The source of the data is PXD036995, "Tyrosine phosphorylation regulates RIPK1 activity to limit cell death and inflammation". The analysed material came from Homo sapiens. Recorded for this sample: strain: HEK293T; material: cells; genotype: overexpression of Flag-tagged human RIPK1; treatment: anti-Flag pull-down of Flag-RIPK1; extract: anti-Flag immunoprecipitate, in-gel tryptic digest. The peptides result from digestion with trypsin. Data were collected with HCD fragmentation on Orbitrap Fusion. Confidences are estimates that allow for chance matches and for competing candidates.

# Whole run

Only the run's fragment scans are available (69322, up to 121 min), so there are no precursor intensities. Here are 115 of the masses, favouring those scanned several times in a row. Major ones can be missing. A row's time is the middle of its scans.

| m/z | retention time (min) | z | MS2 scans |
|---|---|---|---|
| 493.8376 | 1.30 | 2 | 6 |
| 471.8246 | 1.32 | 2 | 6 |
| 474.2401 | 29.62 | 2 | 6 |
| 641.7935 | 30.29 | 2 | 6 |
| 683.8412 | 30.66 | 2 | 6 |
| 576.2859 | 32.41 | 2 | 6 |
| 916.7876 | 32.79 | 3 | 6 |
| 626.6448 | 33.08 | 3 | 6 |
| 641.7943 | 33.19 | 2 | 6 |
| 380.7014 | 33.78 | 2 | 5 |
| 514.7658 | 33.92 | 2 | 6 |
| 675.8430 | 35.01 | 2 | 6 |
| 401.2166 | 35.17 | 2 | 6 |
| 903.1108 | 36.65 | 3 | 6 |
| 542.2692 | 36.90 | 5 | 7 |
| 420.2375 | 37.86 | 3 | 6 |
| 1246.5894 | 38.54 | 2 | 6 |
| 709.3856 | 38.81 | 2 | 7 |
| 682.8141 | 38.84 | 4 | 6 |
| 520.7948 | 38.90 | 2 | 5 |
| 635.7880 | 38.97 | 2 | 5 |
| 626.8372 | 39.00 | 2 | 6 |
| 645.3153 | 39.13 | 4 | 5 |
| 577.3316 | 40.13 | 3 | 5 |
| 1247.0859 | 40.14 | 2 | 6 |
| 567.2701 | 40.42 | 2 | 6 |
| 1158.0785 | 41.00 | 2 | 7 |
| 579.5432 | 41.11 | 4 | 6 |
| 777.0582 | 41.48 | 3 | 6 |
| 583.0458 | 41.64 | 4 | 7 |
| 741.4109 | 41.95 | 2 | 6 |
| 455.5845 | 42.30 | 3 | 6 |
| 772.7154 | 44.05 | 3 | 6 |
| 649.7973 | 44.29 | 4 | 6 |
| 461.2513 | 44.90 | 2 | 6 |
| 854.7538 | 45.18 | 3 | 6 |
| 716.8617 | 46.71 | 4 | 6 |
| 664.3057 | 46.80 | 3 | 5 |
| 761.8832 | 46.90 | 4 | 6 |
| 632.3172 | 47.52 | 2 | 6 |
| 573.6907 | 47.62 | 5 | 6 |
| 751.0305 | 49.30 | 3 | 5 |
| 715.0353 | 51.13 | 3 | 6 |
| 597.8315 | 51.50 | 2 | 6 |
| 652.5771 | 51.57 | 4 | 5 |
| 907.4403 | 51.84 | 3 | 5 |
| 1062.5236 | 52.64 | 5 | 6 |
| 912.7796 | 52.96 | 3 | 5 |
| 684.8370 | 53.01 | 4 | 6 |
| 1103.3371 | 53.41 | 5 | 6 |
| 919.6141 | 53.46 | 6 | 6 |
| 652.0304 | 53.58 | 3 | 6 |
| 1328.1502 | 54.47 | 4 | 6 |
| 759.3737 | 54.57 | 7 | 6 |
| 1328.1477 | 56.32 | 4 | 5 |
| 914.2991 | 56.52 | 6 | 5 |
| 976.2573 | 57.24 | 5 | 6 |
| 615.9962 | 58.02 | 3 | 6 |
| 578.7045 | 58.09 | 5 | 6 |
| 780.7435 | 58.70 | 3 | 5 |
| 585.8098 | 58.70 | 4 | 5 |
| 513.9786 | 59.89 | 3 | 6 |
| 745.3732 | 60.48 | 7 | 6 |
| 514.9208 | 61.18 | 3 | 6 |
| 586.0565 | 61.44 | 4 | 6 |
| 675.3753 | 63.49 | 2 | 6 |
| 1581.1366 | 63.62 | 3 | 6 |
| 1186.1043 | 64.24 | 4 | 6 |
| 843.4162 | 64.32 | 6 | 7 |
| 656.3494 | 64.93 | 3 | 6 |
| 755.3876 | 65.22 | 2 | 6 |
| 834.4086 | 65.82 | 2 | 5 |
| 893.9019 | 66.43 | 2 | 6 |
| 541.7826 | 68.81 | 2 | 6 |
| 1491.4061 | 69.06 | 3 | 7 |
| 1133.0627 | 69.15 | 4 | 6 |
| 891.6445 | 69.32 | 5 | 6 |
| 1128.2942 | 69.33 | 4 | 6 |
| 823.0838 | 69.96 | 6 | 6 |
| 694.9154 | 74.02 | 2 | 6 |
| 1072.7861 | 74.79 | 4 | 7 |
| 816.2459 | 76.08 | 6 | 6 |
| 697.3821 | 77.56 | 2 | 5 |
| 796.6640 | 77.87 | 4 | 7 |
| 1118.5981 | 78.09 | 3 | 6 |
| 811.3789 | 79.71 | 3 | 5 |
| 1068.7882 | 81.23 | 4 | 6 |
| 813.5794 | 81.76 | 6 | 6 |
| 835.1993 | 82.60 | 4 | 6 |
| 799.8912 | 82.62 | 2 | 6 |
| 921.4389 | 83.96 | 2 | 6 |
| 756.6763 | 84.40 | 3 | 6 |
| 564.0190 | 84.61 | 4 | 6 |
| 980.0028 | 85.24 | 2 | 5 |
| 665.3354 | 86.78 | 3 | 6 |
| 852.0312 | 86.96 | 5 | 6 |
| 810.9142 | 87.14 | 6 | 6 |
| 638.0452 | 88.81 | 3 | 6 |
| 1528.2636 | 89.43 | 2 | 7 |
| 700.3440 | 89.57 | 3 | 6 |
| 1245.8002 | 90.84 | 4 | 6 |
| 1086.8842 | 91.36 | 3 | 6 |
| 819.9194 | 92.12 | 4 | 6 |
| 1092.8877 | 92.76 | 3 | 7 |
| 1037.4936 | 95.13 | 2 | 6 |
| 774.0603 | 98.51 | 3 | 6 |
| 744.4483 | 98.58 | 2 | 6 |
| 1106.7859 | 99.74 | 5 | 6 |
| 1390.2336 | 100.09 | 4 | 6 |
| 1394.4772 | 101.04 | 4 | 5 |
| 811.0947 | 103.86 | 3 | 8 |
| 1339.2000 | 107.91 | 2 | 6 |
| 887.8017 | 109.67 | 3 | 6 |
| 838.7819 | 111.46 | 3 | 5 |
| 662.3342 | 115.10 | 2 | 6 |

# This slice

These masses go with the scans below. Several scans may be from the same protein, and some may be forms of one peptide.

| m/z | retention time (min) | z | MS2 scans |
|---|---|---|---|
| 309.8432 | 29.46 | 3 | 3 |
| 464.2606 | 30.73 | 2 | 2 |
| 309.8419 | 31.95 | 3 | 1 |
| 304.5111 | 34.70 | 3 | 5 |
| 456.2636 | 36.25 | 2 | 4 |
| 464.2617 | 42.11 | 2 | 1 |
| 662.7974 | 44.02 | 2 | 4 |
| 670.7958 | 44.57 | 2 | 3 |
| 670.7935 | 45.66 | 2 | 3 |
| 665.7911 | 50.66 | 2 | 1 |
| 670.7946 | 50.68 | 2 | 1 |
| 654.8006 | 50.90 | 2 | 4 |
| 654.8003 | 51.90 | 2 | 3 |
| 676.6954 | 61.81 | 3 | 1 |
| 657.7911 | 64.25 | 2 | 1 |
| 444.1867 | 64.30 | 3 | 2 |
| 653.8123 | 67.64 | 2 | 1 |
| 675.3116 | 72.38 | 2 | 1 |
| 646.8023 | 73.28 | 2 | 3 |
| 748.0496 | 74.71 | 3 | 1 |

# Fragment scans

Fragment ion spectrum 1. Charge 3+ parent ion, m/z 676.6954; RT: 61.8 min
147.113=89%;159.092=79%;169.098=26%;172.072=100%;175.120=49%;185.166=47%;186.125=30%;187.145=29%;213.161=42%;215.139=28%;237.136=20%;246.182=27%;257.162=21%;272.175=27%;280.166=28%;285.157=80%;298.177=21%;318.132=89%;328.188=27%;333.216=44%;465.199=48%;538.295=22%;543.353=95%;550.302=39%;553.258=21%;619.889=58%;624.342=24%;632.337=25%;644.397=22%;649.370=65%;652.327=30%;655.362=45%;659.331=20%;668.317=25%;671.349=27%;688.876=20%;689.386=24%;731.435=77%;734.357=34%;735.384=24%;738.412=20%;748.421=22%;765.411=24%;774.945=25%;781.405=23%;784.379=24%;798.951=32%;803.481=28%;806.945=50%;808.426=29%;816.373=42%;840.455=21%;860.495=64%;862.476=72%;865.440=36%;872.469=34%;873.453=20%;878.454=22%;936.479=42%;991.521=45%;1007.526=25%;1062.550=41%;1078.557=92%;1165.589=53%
Peptide: GNLMHVLK[Carbamidomethyl]AEM[Oxidation]STPLSVK, 70%
Peaks accounted for: y1 147.113; b2 172.072; y4-17^2 215.139; y2 246.182; a3 257.162; int(PLS-18) 280.166; b3 285.157; int(PLS) 298.177; y3 333.216; y5 543.353; b5 553.258; y11^2 632.337; y6 644.397; b6 652.327; precursor-64^3 655.362; y12^2 688.876; y7 731.435; b13-18^2 734.357; y13^2 738.412; b7 765.411; y14-64^2 774.945; y14^2 806.945; y15^2 872.469; y10 1078.557

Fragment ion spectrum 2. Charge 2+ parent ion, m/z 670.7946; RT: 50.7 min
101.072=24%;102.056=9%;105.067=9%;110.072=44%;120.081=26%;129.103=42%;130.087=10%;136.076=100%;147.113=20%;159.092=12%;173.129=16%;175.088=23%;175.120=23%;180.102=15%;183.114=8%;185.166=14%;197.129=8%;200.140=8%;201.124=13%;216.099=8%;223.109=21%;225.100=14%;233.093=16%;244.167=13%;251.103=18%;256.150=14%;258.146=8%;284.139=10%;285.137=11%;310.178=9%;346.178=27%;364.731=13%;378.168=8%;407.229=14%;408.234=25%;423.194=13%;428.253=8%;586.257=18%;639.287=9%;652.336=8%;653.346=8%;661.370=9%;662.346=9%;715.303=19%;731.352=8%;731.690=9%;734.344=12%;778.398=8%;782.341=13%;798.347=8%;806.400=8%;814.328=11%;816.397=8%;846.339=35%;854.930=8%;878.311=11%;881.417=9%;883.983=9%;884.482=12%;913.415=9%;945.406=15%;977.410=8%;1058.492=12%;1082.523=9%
Peptide: YSLVM[Dioxidation]EYM[Oxidation]EK, 40%
Peaks accounted for: immonium E 102.056; y1-18 129.103; y1-17 130.087; immonium Y 136.076; y1 147.113; a2 223.109; b2-18 233.093; b2 251.103; y2-18 258.146; b3-18 346.178; y3 423.194; y4 586.257; y5 715.303; y6-64 814.328; y7 977.410

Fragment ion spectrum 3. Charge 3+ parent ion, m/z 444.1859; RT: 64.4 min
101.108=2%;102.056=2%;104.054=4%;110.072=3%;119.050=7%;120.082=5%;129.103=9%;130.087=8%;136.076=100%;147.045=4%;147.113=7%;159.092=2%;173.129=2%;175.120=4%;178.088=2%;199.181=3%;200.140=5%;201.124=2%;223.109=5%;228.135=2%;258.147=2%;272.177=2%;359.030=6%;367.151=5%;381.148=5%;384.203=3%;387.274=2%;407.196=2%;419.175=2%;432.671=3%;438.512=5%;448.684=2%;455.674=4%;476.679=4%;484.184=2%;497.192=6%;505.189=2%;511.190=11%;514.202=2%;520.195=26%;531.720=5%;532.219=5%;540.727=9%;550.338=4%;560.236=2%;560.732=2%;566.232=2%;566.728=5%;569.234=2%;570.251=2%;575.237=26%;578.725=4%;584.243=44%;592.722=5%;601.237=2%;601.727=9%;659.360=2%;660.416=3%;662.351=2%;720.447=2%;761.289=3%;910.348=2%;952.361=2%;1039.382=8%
Peptide: YSLVMEYMEK plus a calcium ion in place of two protons (+37.947 Da), site not determined, 90%
Peaks accounted for: immonium K 101.108; immonium E 102.056; immonium M 104.054; y1-18 129.103; y1-17 130.087; immonium Y 136.076; y1 147.113; int(SL-28) 173.129; int(SL) 201.124; a2 223.109; y2-18 258.147; y3 407.196; precursor-17^3 438.512; y7^2 484.184; int(LVME[Cation:Ca]) 511.190; y8-18^2 531.720; y8-17^2 532.219; y8^2 540.727; y9-18^2 575.237; y9^2 584.243; b6 761.289

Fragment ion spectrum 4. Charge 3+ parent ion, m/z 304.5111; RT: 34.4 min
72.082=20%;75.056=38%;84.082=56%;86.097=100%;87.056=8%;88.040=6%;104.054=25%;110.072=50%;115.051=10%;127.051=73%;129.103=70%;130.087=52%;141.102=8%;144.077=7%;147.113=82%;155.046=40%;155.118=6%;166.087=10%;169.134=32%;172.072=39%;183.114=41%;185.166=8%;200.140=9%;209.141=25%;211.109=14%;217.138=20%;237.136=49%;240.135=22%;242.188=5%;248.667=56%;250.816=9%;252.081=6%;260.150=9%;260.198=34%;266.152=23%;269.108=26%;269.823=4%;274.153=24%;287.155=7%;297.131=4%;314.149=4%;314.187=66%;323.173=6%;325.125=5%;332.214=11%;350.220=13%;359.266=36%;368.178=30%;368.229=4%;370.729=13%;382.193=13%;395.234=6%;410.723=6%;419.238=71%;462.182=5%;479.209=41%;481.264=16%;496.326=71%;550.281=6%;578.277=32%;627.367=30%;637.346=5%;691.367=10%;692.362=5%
Peptide: GNLMHVLK, 99%
Peaks accounted for: immonium V 72.082; immonium K-17 84.082; immonium L/I 86.097; immonium N 87.056; immonium M 104.054; immonium H 110.072; y1-18 129.103; y1-17 130.087; a2 144.077; y1 147.113; b2-17 155.046; b2 172.072; int(HV-28) 209.141; int(HV) 237.136; y2-18 242.188; y4^2 248.667; y2 260.198; int(MH) 269.108; y5^2 314.187; int(HVL) 350.220; y3 359.266; int(MHV) 368.178; y6^2 370.729; int(LMH) 382.193; y7-17^2 419.238; int(LMHV) 481.264; y4 496.326; y5 627.367

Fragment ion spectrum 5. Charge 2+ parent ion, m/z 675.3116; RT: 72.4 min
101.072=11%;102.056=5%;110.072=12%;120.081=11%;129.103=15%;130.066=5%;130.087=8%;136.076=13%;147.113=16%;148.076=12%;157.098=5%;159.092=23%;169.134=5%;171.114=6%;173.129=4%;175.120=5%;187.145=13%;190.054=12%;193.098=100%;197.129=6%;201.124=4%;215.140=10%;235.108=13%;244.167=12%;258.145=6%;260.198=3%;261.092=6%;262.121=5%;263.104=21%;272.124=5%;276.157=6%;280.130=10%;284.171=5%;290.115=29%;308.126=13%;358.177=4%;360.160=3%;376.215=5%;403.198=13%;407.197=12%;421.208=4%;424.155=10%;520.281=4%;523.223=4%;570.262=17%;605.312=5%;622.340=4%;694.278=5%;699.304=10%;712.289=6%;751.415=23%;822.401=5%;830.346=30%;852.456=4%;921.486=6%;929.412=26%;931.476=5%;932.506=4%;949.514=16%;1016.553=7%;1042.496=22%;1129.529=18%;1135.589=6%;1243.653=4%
Peptide: [Carbamidomethyl]-YSLVMEYMEK, 85%
Peaks accounted for: immonium E 102.056; y1-18 129.103; y1-17 130.087; immonium Y 136.076; y1 147.113; int(SL-28) 173.129; a1 193.098; int(SL) 201.124; y2-18 258.145; int(ME) 261.092; y2 276.157; a2 280.130; b2-18 290.115; b2 308.126; int(VME) 360.160; b3-18 403.198; y3 407.197; b3 421.208; int(MEY) 424.155; b4 520.281; int(VMEY) 523.223; y4 570.262; y5 699.304; y6 830.346; y7 929.412; y8 1042.496; y9 1129.529

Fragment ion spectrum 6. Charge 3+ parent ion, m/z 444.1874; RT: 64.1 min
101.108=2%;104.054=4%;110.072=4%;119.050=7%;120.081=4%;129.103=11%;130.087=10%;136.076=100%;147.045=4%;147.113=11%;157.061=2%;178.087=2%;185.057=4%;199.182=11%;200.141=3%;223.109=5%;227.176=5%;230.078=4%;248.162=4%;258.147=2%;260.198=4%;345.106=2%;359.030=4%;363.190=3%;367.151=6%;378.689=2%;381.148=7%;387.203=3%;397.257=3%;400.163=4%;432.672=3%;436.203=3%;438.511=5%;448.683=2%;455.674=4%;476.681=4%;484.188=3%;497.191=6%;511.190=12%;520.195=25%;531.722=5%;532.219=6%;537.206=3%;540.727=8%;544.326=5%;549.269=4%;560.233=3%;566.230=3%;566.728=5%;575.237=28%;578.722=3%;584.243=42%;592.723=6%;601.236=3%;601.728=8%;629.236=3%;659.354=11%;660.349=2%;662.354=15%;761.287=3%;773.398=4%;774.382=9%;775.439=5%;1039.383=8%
Same precursor as scan 3 and at about the same time. Recurring here: scan 3's b6, y1, y7^2, y8^2 and y9^2.
Peptide: YSLVMEYMEK + a calcium ion in place of two protons (+37.947 Da) (site open), 90%
Peaks accounted for: immonium K 101.108; immonium M 104.054; y1-18 129.103; y1-17 130.087; immonium Y 136.076; y1 147.113; a2 223.109; y2-18 258.147; precursor-17^3 438.511; y7^2 484.188; int(LVME[Cation:Ca]) 511.190; y8-18^2 531.722; y8-17^2 532.219; y8^2 540.727; y9-18^2 575.237; y9^2 584.243; b6 761.287

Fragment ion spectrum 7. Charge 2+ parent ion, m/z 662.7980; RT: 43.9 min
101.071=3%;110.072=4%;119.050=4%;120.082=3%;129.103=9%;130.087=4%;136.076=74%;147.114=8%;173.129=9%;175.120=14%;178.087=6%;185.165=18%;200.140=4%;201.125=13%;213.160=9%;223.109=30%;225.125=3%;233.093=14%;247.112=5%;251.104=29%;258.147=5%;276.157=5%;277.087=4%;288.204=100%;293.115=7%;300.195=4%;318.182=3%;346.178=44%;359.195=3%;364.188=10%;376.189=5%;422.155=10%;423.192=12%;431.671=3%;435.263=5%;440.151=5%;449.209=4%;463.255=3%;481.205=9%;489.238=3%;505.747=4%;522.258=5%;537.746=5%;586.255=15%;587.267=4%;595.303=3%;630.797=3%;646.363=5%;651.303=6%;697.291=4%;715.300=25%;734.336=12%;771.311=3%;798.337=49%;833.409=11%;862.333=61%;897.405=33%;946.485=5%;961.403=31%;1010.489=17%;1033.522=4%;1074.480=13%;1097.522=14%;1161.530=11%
Relative to scan 3, this peptide measures about 5.95 Da lighter. Shared peaks include scan 3's y1. Moved by the same mass, divided by the ion's charge: that scan's y7^2 to 481.205, y8^2 to 537.746.
Peptide: YSLVM[Oxidation]EYM[Oxidation]EK, 99%
Peaks accounted for: y1-18 129.103; y1-17 130.087; immonium Y 136.076; y1 147.114; int(SL-28) 173.129; int(LV-28) 185.165; int(SL) 201.125; int(LV) 213.160; a2 223.109; b2-18 233.093; int(VM[Oxidation]) 247.112; b2 251.104; y2-18 258.147; y2 276.157; int(M[Oxidation]E) 277.087; int(EY) 293.115; int(SLV) 300.195; b3-18 346.178; y3-64 359.195; b3 364.188; y3 423.192; y6^2 431.671; a4 435.263; int(M[Oxidation]EY) 440.151; y7-64^2 449.209; b4 463.255; y7^2 481.205; int(LVM[Oxidation]E) 489.238; y8-64^2 505.747; y4-64 522.258; y8^2 537.746; y4 586.255; precursor-64^2 630.797; y5-64 651.303; y5-18 697.291; y5 715.300; y6-64 798.337; y6 862.333; y7-64 897.405; y7 961.403; y8-64 1010.489; y8 1074.480; y9-64 1097.522; y9 1161.530

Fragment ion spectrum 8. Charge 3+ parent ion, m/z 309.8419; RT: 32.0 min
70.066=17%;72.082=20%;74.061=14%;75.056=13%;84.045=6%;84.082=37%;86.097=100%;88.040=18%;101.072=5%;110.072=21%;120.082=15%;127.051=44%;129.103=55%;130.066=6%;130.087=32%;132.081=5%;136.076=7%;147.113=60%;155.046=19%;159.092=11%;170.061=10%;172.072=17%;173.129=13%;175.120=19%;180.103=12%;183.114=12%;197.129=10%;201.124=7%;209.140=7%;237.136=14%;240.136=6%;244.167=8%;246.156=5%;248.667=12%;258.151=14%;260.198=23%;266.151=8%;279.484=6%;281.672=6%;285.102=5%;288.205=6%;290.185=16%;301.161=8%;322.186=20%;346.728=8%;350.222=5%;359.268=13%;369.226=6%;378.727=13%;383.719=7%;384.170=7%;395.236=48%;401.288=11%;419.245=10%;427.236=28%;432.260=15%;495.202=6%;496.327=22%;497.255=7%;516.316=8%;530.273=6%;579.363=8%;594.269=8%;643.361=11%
Relative to scan 4, the neutral mass is about 15.99 Da heavier. Shared peaks include that scan's b2, y1, y2, y3, y4 and y4^2. Moved by the same mass, divided by the ion's charge: that scan's y5 to 643.361, y5^2 to 322.186, y6^2 to 378.727.
Peptide: GNLM[Oxidation]HVLK, 99%
Peaks accounted for: immonium V 72.082; y1^2 74.061; immonium K-17 84.082; immonium L/I 86.097; immonium H 110.072; y1-18 129.103; y1-17 130.087; y1 147.113; b2-17 155.046; b2 172.072; int(HV-28) 209.140; int(HV) 237.136; y4^2 248.667; y2 260.198; int(M[Oxidation]H) 285.102; y5-64^2 290.185; y5^2 322.186; y6-64^2 346.728; int(HVL) 350.222; y3 359.268; y6^2 378.727; int(M[Oxidation]HV) 384.170; y7-17^2 427.236; y4 496.327; int(LM[Oxidation]HV) 497.255; y5-64 579.363; y5 643.361

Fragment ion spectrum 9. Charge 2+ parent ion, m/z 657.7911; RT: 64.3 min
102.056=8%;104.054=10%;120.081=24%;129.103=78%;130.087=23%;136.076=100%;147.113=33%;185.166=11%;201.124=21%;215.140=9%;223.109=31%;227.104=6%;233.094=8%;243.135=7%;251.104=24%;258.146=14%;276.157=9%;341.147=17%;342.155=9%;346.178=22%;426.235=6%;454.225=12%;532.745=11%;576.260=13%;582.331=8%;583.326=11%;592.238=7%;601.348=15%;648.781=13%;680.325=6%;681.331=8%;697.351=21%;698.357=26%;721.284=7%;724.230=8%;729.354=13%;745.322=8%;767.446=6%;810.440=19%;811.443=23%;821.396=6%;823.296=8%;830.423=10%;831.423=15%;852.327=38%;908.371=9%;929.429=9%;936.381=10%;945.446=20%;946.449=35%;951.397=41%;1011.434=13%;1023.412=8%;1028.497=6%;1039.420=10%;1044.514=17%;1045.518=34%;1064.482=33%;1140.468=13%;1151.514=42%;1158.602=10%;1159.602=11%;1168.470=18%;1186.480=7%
Relative to scan 7, this peptide measures about 10.01 Da lighter. Recurring here: scan 7's b2, y1 and y2. Moved by the same mass, divided by the ion's charge: scan 7's y6 to 852.327, y7 to 951.397, y8 to 1064.482, y8^2 to 532.745, y9 to 1151.514.
Peptide: YSLVMEYMEK with a sodium ion in place of a proton (+21.982 Da); the site is not settled, 90%
Peaks accounted for: immonium E 102.056; immonium M 104.054; y1-18 129.103; y1-17 130.087; immonium Y 136.076; y1 147.113; int(SL) 201.124; a2 223.109; b2-18 233.094; b2 251.104; y2-18 258.146; y2 276.157; b3-18 346.178; y8^2 532.745; y9^2 576.260; precursor-18^2 648.781; y5 721.284; b6 745.322; y6 852.327; y7 951.397; a8 1011.434; b8 1039.420; y8 1064.482; y9 1151.514; b9 1168.470

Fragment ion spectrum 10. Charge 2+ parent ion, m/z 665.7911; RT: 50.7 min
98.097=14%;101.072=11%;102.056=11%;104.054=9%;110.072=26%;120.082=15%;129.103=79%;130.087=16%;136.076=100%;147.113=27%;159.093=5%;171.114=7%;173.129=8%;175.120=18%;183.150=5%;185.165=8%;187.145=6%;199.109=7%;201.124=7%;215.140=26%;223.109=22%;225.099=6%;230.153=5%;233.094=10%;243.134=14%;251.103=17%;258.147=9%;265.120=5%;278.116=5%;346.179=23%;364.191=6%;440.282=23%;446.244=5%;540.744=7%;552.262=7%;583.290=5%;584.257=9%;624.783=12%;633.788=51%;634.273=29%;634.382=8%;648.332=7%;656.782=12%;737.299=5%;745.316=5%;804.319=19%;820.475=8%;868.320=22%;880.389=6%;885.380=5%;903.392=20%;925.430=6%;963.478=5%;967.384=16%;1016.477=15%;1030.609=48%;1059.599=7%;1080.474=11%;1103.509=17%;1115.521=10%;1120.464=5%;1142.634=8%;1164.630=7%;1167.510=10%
Against scan 7, this peptide measures about 5.99 Da heavier. Recurring here: that scan's b2, b3 and y1. Moved by the same mass, divided by the ion's charge: that scan's y6 to 868.320, y7 to 967.384, y8 to 1080.474, y8^2 to 540.744, y9 to 1167.510.
Peptide: YSLVMEYM[Oxidation]EK and a sodium ion in place of a proton (+21.982 Da), position not fixed by the fragments, 50%; or YSLVM[Oxidation]EYMEK + a sodium ion in place of a proton (+21.982 Da) (site open), 40%
The site of the modification is ambiguous.
Peaks accounted for, assuming the first: immonium E 102.056; immonium M 104.054; y1-18 129.103; y1-17 130.087; immonium Y 136.076; y1 147.113; a2 223.109; b2-18 233.094; b2 251.103; y2-18 258.147; b3-18 346.179; b3 364.191; y8^2 540.744; y9-64^2 552.262; y9^2 584.257; precursor-64^2 633.788; precursor-18^2 656.782; b6 745.316; y6-64 804.319; y6 868.320; y7-64 903.392; y7 967.384; y8-64 1016.477; y8 1080.474; y9-64 1103.509; b9-64 1120.464; y9 1167.510

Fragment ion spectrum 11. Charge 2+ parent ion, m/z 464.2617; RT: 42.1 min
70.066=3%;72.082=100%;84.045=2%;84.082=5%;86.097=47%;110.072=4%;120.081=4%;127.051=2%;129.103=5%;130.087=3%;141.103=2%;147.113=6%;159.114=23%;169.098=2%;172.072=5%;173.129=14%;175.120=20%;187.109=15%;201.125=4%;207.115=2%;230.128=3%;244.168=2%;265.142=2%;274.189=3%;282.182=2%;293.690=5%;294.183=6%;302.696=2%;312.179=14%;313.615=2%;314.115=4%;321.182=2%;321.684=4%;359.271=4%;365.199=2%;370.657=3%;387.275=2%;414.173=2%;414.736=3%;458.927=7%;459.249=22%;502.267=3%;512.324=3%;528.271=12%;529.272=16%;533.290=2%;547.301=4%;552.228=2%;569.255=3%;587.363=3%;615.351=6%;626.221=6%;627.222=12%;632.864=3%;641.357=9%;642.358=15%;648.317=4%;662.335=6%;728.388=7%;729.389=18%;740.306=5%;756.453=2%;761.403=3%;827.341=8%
The same neutral mass as scan 8, at another charge, but 10 min later. Recurring here: scan 8's b2, y1 and y3.
Peptide: GNLM[Oxidation]HVLK, 85%
Peaks accounted for: immonium V 72.082; immonium K-17 84.082; immonium L/I 86.097; immonium H 110.072; y1-18 129.103; y1-17 130.087; y1 147.113; b2 172.072; y3 359.271; b4-18 414.173; b5-17 552.228; b5 569.255; y6 756.453

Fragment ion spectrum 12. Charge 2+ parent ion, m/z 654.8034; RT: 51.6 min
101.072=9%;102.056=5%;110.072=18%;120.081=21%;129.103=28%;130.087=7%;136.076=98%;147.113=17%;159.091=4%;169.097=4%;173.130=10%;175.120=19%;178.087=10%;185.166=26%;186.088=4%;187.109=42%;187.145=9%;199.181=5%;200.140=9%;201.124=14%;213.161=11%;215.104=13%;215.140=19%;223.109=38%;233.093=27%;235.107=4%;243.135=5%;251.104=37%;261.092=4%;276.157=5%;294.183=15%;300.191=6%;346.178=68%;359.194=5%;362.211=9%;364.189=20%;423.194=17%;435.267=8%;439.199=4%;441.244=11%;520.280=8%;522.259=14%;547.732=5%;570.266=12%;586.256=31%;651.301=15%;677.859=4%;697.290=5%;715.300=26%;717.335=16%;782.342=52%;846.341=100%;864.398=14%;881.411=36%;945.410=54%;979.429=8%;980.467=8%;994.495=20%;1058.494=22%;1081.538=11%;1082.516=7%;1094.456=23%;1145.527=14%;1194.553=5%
Compared with scan 7, the neutral mass is about 15.99 Da lighter. The peaks in common include scan 7's b2, b3, y1, y2, y3, y4 and y5. Moved by the same mass: scan 7's y6 to 846.341, y7 to 945.410, y8 to 1058.494, y9 to 1145.527.
Peptide: YSLVMEYM[Oxidation]EK, 99%
Peaks accounted for: immonium E 102.056; y1-18 129.103; y1-17 130.087; immonium Y 136.076; y1 147.113; int(SL-28) 173.130; int(LV-28) 185.166; int(SL) 201.124; int(LV) 213.161; a2 223.109; b2-18 233.093; b2 251.104; int(ME) 261.092; y2 276.157; int(SLV) 300.191; b3-18 346.178; y3-64 359.194; b3 364.189; y3 423.194; y4-64 522.259; y4 586.256; y5-64 651.301; y5-18 697.290; y5 715.300; y6-64 782.342; y6 846.341; y7-64 881.411; y7 945.410; y8-64 994.495; y8 1058.494; y9 1145.527

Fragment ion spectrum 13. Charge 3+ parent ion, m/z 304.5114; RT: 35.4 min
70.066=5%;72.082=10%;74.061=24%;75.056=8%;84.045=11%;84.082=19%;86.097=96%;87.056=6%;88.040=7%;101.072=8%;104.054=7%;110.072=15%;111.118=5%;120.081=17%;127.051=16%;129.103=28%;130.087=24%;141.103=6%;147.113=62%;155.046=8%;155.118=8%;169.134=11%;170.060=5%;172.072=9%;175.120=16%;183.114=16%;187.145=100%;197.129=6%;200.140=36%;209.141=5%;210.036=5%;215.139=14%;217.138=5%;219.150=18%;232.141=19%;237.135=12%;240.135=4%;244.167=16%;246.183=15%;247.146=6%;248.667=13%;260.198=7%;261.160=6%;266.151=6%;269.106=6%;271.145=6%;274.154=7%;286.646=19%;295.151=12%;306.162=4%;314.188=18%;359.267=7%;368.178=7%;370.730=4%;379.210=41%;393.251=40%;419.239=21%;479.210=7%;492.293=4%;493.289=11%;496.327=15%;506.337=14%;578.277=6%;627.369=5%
The same precursor as scan 4. The peaks in common include scan 4's y1, y2, y3, y4, y4^2, y5, y5^2 and y6^2.
Peptide: GNLMHVLK, 99%
Peaks accounted for: immonium V 72.082; y1^2 74.061; immonium K-17 84.082; immonium L/I 86.097; immonium N 87.056; immonium M 104.054; immonium H 110.072; y1-18 129.103; y1-17 130.087; y1 147.113; b2-17 155.046; b2 172.072; y4^2 248.667; y2 260.198; y5^2 314.188; y3 359.267; int(MHV) 368.178; y6^2 370.730; y7-17^2 419.239; y4 496.327; y5 627.369

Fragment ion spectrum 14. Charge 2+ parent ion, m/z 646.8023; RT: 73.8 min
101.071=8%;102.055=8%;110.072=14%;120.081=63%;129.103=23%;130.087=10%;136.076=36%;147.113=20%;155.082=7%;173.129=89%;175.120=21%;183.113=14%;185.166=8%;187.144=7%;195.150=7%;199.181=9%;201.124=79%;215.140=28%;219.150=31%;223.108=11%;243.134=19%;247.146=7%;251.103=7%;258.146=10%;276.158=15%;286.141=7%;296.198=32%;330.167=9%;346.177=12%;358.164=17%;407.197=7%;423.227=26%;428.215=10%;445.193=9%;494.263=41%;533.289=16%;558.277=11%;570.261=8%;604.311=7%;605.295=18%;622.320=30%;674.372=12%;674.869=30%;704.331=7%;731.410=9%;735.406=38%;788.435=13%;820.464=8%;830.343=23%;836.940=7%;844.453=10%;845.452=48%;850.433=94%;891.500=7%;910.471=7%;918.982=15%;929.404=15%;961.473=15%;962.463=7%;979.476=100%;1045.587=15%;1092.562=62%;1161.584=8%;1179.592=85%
Relative to scan 5, the neutral mass is about 57.02 Da lighter. Shared peaks include scan 5's y1, y2, y3, y4 and y6. Moved by the same mass: that scan's b2 to 251.103.
Peptide: YSLVMEYMEK, 90%
Peaks accounted for: immonium E 102.055; y1-18 129.103; y1-17 130.087; immonium Y 136.076; y1 147.113; a2 223.108; b2 251.103; y2-18 258.146; y2 276.158; b3-18 346.177; y3 407.197; y4 570.261; y6 830.343
Likely interfering peptide: ISLEDIQAFEK, charge 2, m/z 646.84; its peaks: b2 201.124; y3 423.227; y4 494.263; b5 558.277; y5 622.320; y6 735.406; y7 850.433; y8 979.476; y9 1092.562; y10 1179.592

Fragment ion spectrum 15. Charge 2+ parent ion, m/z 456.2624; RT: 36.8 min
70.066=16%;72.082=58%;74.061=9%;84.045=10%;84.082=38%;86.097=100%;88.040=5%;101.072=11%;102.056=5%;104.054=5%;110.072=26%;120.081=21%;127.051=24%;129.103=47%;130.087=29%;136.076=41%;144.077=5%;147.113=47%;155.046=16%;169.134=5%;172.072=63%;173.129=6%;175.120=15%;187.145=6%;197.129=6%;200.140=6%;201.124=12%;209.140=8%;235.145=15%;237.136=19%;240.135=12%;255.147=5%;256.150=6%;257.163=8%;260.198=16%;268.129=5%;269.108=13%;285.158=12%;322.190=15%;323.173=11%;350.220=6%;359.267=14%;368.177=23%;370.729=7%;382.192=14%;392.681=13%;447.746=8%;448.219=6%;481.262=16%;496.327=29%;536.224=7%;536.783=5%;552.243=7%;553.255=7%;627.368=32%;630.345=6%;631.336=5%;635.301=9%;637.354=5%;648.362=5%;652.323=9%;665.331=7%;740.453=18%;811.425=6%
Same neutral mass as scan 4, in a different charge state, but 2 min later. The peaks in common include scan 4's b2, y1, y2, y3, y4, y5 and y6^2.
Peptide: GNLMHVLK, 99%
Peaks accounted for: immonium V 72.082; immonium K-17 84.082; immonium L/I 86.097; immonium M 104.054; immonium H 110.072; y1-18 129.103; y1-17 130.087; a2 144.077; y1 147.113; b2-17 155.046; b2 172.072; int(HV-28) 209.140; int(HV) 237.136; a3 257.163; y2 260.198; b3-17 268.129; int(MH) 269.108; b3 285.158; int(HVL) 350.220; y3 359.267; int(MHV) 368.177; y6^2 370.729; int(LMH) 382.192; precursor-17^2 447.746; int(LMHV) 481.262; y4 496.327; b5 553.255; y5 627.368; b6-17 635.301; b6 652.323; y6 740.453

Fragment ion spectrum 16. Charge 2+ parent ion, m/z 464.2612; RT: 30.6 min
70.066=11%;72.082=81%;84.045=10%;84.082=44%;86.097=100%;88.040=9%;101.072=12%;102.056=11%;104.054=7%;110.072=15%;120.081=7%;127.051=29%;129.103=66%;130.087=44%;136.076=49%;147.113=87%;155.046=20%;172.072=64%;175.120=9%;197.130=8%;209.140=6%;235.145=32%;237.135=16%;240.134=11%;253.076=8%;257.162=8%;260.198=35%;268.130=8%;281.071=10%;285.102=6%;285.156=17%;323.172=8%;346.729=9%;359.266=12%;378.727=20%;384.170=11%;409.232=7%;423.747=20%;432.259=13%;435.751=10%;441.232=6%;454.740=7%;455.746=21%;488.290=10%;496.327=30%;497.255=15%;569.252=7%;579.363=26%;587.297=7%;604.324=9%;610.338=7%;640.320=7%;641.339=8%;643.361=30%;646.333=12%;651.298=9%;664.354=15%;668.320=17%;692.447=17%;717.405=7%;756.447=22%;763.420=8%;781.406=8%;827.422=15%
The same precursor as scan 11, but 12 min earlier. Shared peaks include that scan's b2, b5, y1, y3 and y6.
Peptide: GNLM[Oxidation]HVLK, 99%
Peaks accounted for: immonium V 72.082; immonium K-17 84.082; immonium L/I 86.097; immonium M 104.054; immonium H 110.072; y1-18 129.103; y1-17 130.087; y1 147.113; b2-17 155.046; b2 172.072; int(HV-28) 209.140; int(HV) 237.135; a3 257.162; y2 260.198; b3-17 268.130; int(M[Oxidation]H) 285.102; b3 285.156; y6-64^2 346.729; y3 359.266; y6^2 378.727; int(M[Oxidation]HV) 384.170; precursor-64^2 432.259; y7^2 435.751; precursor-17^2 455.746; y4 496.327; int(LM[Oxidation]HV) 497.255; b5 569.252; y5-64 579.363; b6-64 604.324; y5 643.361; b6-17 651.298; b6 668.320; y6-64 692.447; b7-64 717.405; y6 756.447; b7 781.406

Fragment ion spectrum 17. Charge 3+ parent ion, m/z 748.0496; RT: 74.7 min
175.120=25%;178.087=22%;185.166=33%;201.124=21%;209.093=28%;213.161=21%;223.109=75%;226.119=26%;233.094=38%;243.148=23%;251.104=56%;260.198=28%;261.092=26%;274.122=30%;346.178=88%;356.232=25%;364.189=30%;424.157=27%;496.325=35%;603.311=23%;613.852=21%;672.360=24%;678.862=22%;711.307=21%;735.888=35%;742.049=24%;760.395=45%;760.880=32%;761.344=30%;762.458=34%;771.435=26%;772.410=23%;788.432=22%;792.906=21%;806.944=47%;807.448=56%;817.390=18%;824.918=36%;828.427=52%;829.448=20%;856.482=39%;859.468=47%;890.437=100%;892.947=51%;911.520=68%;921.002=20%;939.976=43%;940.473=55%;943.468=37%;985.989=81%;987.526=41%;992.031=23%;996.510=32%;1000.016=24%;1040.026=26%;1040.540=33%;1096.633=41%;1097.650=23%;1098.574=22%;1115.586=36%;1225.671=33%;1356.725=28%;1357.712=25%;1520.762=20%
Compared with scan 14, this peptide measures about 949.54 Da heavier. The peaks in common include scan 14's b2. Shifted by that mass: scan 14's y1 to 1096.633 (y9 here), y2 to 1225.671 (y10 here), y3 to 1356.725 (y11 here).
Peptide: YSLVMEYMEK[Carbamidomethyl]GNLMHVLK, 75%
Peaks accounted for: a2 223.109; b2-18 233.094; b2 251.104; y2 260.198; b3-18 346.178; b3 364.189; int(MEY) 424.157; y4 496.325; y11^2 678.862; precursor-18^3 742.049; y12^2 760.395; y13^2 824.918; y14^2 890.437; y8 911.520; y15^2 939.976; y15^2+i 940.473; y16^2 996.510; y17^2 1040.026; y9 1096.633; y10 1225.671; y11 1356.725

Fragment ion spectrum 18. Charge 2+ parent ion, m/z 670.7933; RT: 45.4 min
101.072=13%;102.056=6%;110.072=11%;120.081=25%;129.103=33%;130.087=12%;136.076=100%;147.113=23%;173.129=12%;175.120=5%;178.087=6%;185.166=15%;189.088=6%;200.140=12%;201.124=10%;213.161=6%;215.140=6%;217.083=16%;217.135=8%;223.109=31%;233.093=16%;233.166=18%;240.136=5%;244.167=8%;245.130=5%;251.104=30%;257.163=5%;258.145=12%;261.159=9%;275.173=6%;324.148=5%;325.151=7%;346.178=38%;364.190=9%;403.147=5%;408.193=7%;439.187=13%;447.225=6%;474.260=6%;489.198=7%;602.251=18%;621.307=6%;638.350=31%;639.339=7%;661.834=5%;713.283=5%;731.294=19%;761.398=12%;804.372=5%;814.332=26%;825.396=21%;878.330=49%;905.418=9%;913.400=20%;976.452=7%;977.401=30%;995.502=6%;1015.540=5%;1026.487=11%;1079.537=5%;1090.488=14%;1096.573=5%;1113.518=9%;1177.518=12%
Relative to scan 7, this peptide measures about 15.99 Da heavier. Recurring here: scan 7's b2, b3 and y1. Shifted by that mass: that scan's y3 to 439.187, y4 to 602.251, y5 to 731.294, y6 to 878.330, y7 to 977.401.
Peptide: YSLVM[Oxidation]EYM[Dioxidation]EK, 90%
Peaks accounted for: immonium E 102.056; y1-18 129.103; y1-17 130.087; immonium Y 136.076; y1 147.113; int(SL-28) 173.129; int(LV-28) 185.166; int(SL) 201.124; int(LV) 213.161; a2 223.109; b2-18 233.093; b2 251.104; y2-18 258.145; b3-18 346.178; b3 364.190; y3 439.187; int(SLVM[Oxidation]) 447.225; y4 602.251; y5-18 713.283; y5 731.294; y6-64 814.332; y6 878.330; y7-64 913.400; y7 977.401; y8-64 1026.487; y8 1090.488; y9-64 1113.518; y9 1177.518

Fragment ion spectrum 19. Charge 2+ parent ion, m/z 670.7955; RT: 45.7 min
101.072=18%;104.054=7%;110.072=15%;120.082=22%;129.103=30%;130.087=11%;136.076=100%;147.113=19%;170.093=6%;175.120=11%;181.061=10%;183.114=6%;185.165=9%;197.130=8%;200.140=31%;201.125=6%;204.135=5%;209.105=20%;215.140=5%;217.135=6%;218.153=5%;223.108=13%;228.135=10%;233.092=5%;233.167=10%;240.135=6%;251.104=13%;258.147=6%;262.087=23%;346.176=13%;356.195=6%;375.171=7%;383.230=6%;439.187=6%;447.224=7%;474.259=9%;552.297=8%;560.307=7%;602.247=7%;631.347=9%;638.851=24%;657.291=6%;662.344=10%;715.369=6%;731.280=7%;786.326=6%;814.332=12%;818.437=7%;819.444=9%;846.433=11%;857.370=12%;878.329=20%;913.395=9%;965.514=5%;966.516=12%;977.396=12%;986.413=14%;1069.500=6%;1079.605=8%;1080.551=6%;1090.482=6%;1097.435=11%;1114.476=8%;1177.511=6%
The same precursor as scan 18 and at about the same time. The peaks in common include scan 18's b2, y1, y3, y4, y6, y7, y8 and y9.
Peptide: YSLVM[Oxidation]EYM[Dioxidation]EK, 90%
Peaks accounted for: immonium M 104.054; y1-18 129.103; y1-17 130.087; immonium Y 136.076; y1 147.113; a2 223.108; b2-18 233.092; b2 251.104; y2-18 258.147; b3-18 346.176; y3 439.187; y4 602.247; y6-64 814.332; y6 878.329; y7-64 913.395; y7 977.396; y8 1090.482; y9 1177.511

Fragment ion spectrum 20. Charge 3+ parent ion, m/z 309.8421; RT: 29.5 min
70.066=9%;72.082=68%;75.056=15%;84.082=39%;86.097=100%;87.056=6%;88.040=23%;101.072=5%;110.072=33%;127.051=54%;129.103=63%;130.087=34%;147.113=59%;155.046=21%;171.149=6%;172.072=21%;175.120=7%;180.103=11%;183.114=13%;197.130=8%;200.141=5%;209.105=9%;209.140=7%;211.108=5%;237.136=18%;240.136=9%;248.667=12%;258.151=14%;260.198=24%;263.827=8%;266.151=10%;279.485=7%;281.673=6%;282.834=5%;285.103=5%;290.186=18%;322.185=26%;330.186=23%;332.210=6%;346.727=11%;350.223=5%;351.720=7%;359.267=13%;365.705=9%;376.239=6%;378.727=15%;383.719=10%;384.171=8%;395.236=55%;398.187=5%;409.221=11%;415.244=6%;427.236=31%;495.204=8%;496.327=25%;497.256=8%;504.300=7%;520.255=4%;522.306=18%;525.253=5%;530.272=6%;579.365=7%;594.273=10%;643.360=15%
The same precursor as scan 8, but 2 min earlier. Recurring here: that scan's y1, y2, y3, y4, y4^2, y5, y5^2 and y6^2.
Peptide: GNLM[Oxidation]HVLK, 99%
Peaks accounted for: immonium V 72.082; immonium K-17 84.082; immonium L/I 86.097; immonium N 87.056; immonium H 110.072; y1-18 129.103; y1-17 130.087; y1 147.113; b2-17 155.046; b2 172.072; int(HV-28) 209.140; int(HV) 237.136; y4^2 248.667; y2 260.198; int(M[Oxidation]H) 285.103; y5-64^2 290.186; y5^2 322.185; y6-64^2 346.727; int(HVL) 350.223; y3 359.267; y6^2 378.727; int(M[Oxidation]HV) 384.171; int(LM[Oxidation]H) 398.187; y7-17^2 427.236; y4 496.327; int(LM[Oxidation]HV) 497.256; y5-64 579.365; y5 643.360

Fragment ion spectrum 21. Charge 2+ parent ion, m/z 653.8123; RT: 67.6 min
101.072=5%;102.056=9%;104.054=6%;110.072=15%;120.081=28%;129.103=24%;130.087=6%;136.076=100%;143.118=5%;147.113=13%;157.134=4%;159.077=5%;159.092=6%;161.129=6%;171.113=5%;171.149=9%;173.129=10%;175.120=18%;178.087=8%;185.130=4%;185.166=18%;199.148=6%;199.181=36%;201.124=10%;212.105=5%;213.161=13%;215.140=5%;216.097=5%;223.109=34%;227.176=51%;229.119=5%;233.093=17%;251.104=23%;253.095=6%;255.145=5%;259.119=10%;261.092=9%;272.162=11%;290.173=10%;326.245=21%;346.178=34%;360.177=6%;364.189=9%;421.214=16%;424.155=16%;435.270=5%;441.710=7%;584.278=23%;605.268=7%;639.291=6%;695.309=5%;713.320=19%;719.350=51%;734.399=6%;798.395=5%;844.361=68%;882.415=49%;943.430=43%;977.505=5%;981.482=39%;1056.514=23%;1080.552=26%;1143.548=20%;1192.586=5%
Against scan 14, this peptide measures about 14.02 Da heavier. Shared peaks include that scan's b2 and y1. Shifted by that mass: that scan's y2 to 290.173, y3 to 421.214, y4 to 584.278, y6 to 844.361.
Peptide: YSLVMEYME[Methyl]K, 90%
Peaks accounted for: immonium E 102.056; immonium M 104.054; y1-18 129.103; y1-17 130.087; immonium Y 136.076; y1 147.113; int(SL-28) 173.129; int(LV-28) 185.166; int(SL) 201.124; int(LV) 213.161; a2 223.109; b2-18 233.093; b2 251.104; int(ME) 261.092; y2-18 272.162; y2 290.173; b3-18 346.178; b3 364.189; y3 421.214; int(MEY) 424.155; y4 584.278; y5-18 695.309; y5 713.320; y6 844.361; y7 943.430; y8 1056.514; y9 1143.548

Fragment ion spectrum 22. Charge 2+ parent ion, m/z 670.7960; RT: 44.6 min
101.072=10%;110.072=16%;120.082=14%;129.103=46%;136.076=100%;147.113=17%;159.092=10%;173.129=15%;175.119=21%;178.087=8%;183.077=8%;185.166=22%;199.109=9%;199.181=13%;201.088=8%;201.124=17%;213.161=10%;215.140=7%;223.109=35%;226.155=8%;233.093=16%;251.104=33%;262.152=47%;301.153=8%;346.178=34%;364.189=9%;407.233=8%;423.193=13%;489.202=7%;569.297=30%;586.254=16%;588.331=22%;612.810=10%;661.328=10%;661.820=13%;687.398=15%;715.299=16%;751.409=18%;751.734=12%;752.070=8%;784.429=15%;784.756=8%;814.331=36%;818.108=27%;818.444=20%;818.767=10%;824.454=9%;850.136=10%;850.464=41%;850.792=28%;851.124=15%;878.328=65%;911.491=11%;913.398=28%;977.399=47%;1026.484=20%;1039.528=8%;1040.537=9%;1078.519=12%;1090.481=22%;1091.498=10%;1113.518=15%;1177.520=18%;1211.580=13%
The same precursor as scan 19. A modification may sit on another residue here, which would move the fragments between the two sites. The peaks in common include that scan's b2, y1, y6, y7, y8 and y9.
Peptide: YSLVM[Dioxidation]EYM[Oxidation]EK, 90%
Peaks accounted for: y1-18 129.103; immonium Y 136.076; y1 147.113; a2 223.109; b2-18 233.093; b2 251.104; b3-18 346.178; b3 364.189; y3 423.193; y7^2 489.202; y4 586.254; y5 715.299; y6-64 814.331; y6 878.328; y7-64 913.398; y7 977.399; y8-64 1026.484; y8 1090.481; y9-64 1113.518; y9 1177.520

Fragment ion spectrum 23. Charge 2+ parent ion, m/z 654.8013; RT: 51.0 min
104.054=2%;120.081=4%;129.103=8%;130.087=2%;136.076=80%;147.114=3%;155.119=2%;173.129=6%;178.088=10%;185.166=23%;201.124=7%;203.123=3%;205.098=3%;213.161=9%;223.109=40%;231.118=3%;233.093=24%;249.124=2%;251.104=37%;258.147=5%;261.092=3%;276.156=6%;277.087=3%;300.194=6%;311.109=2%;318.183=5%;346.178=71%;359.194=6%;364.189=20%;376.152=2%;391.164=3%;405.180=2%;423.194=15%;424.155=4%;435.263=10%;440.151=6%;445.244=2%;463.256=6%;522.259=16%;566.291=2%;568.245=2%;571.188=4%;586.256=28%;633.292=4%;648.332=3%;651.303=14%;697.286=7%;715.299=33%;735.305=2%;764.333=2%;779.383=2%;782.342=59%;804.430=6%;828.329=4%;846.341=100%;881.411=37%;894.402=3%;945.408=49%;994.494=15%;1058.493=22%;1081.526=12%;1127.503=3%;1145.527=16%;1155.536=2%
The same precursor as scan 12. The peaks in common include scan 12's y2, y3, y4, y5, y6, y7, y8 and y9.
Peptide: YSLVMEYM[Oxidation]EK, 99%
Peaks accounted for: immonium M 104.054; y1-18 129.103; y1-17 130.087; immonium Y 136.076; y1 147.114; int(SL-28) 173.129; int(LV-28) 185.166; int(SL) 201.124; int(VM-28) 203.123; int(LV) 213.161; a2 223.109; int(VM) 231.118; b2-18 233.093; b2 251.104; y2-18 258.147; int(ME) 261.092; y2 276.156; int(M[Oxidation]E) 277.087; int(SLV) 300.194; int(YM[Oxidation]) 311.109; b3-18 346.178; y3-64 359.194; b3 364.189; y3-18 405.180; y3 423.194; int(MEY) 424.155; a4 435.263; int(EYM[Oxidation]) 440.151; b4-18 445.244; b4 463.256; y4-64 522.259; y4-18 568.245; int(MEYM[Oxidation]) 571.188; y4 586.256; y5-64 651.303; y5-18 697.286; y5 715.299; y6-64 782.342; y6-18 828.329; y6 846.341; y7-64 881.411; y7 945.408; y8-64 994.494; y8 1058.493; y9-64 1081.526; y9 1145.527

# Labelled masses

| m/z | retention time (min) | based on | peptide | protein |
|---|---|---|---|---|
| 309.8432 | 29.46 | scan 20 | GNLM[Oxidation]HVLK | RIPK1 |
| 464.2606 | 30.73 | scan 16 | GNLM[Oxidation]HVLK | RIPK1 |
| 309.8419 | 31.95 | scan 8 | GNLM[Oxidation]HVLK | RIPK1 |
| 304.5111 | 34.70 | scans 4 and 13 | GNLMHVLK | RIPK1 |
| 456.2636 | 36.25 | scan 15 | GNLMHVLK | RIPK1 |
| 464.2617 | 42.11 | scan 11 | GNLM[Oxidation]HVLK | RIPK1 |
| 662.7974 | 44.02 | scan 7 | YSLVM[Oxidation]EYM[Oxidation]EK | RIPK1 |
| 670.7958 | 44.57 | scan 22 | YSLVM[Dioxidation]EYM[Oxidation]EK | RIPK1 |
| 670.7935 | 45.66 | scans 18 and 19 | YSLVM[Oxidation]EYM[Dioxidation]EK | RIPK1 |
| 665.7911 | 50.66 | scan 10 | YSLVMEYM[Oxidation]EK plus a sodium ion in place of a proton (+21.982 Da), site not determined (site uncertain) | RIPK1 |
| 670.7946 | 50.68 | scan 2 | YSLVM[Dioxidation]EYM[Oxidation]EK (only a guess) | RIPK1, if the peptide is right |
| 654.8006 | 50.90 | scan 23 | YSLVMEYM[Oxidation]EK | RIPK1 |
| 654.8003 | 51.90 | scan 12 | YSLVMEYM[Oxidation]EK | RIPK1 |
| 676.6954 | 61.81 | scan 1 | GNLMHVLK[Carbamidomethyl]AEM[Oxidation]STPLSVK (uncertain) | RIPK1, if the peptide is right |
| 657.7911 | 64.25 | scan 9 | YSLVMEYMEK, carrying a sodium ion in place of a proton (+21.982 Da) at an undetermined site | RIPK1 |
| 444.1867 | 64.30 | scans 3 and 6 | YSLVMEYMEK, carrying a calcium ion in place of two protons (+37.947 Da) at an undetermined site | RIPK1 |
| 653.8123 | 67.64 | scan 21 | YSLVMEYME[Methyl]K | RIPK1 |
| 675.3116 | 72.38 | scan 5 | [Carbamidomethyl]-YSLVMEYMEK | RIPK1 |
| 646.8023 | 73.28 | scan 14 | YSLVMEYMEK | RIPK1 |
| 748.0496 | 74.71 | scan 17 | YSLVMEYMEK[Carbamidomethyl]GNLMHVLK (uncertain) | RIPK1, if the peptide is right |

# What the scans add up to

- Scans 3, 4, 5, 6, 7, 8, 9, 10, 11, 12, 13, 14, 15, 16, 18, 19, 20, 21, 22 and 23: 2 peptides of Receptor-interacting serine/threonine-protein kinase 1 (RIPK1, Q13546). These scans cover residues 88-105 of its 671 residues. Scans 1, 2 and 17 may belong here too.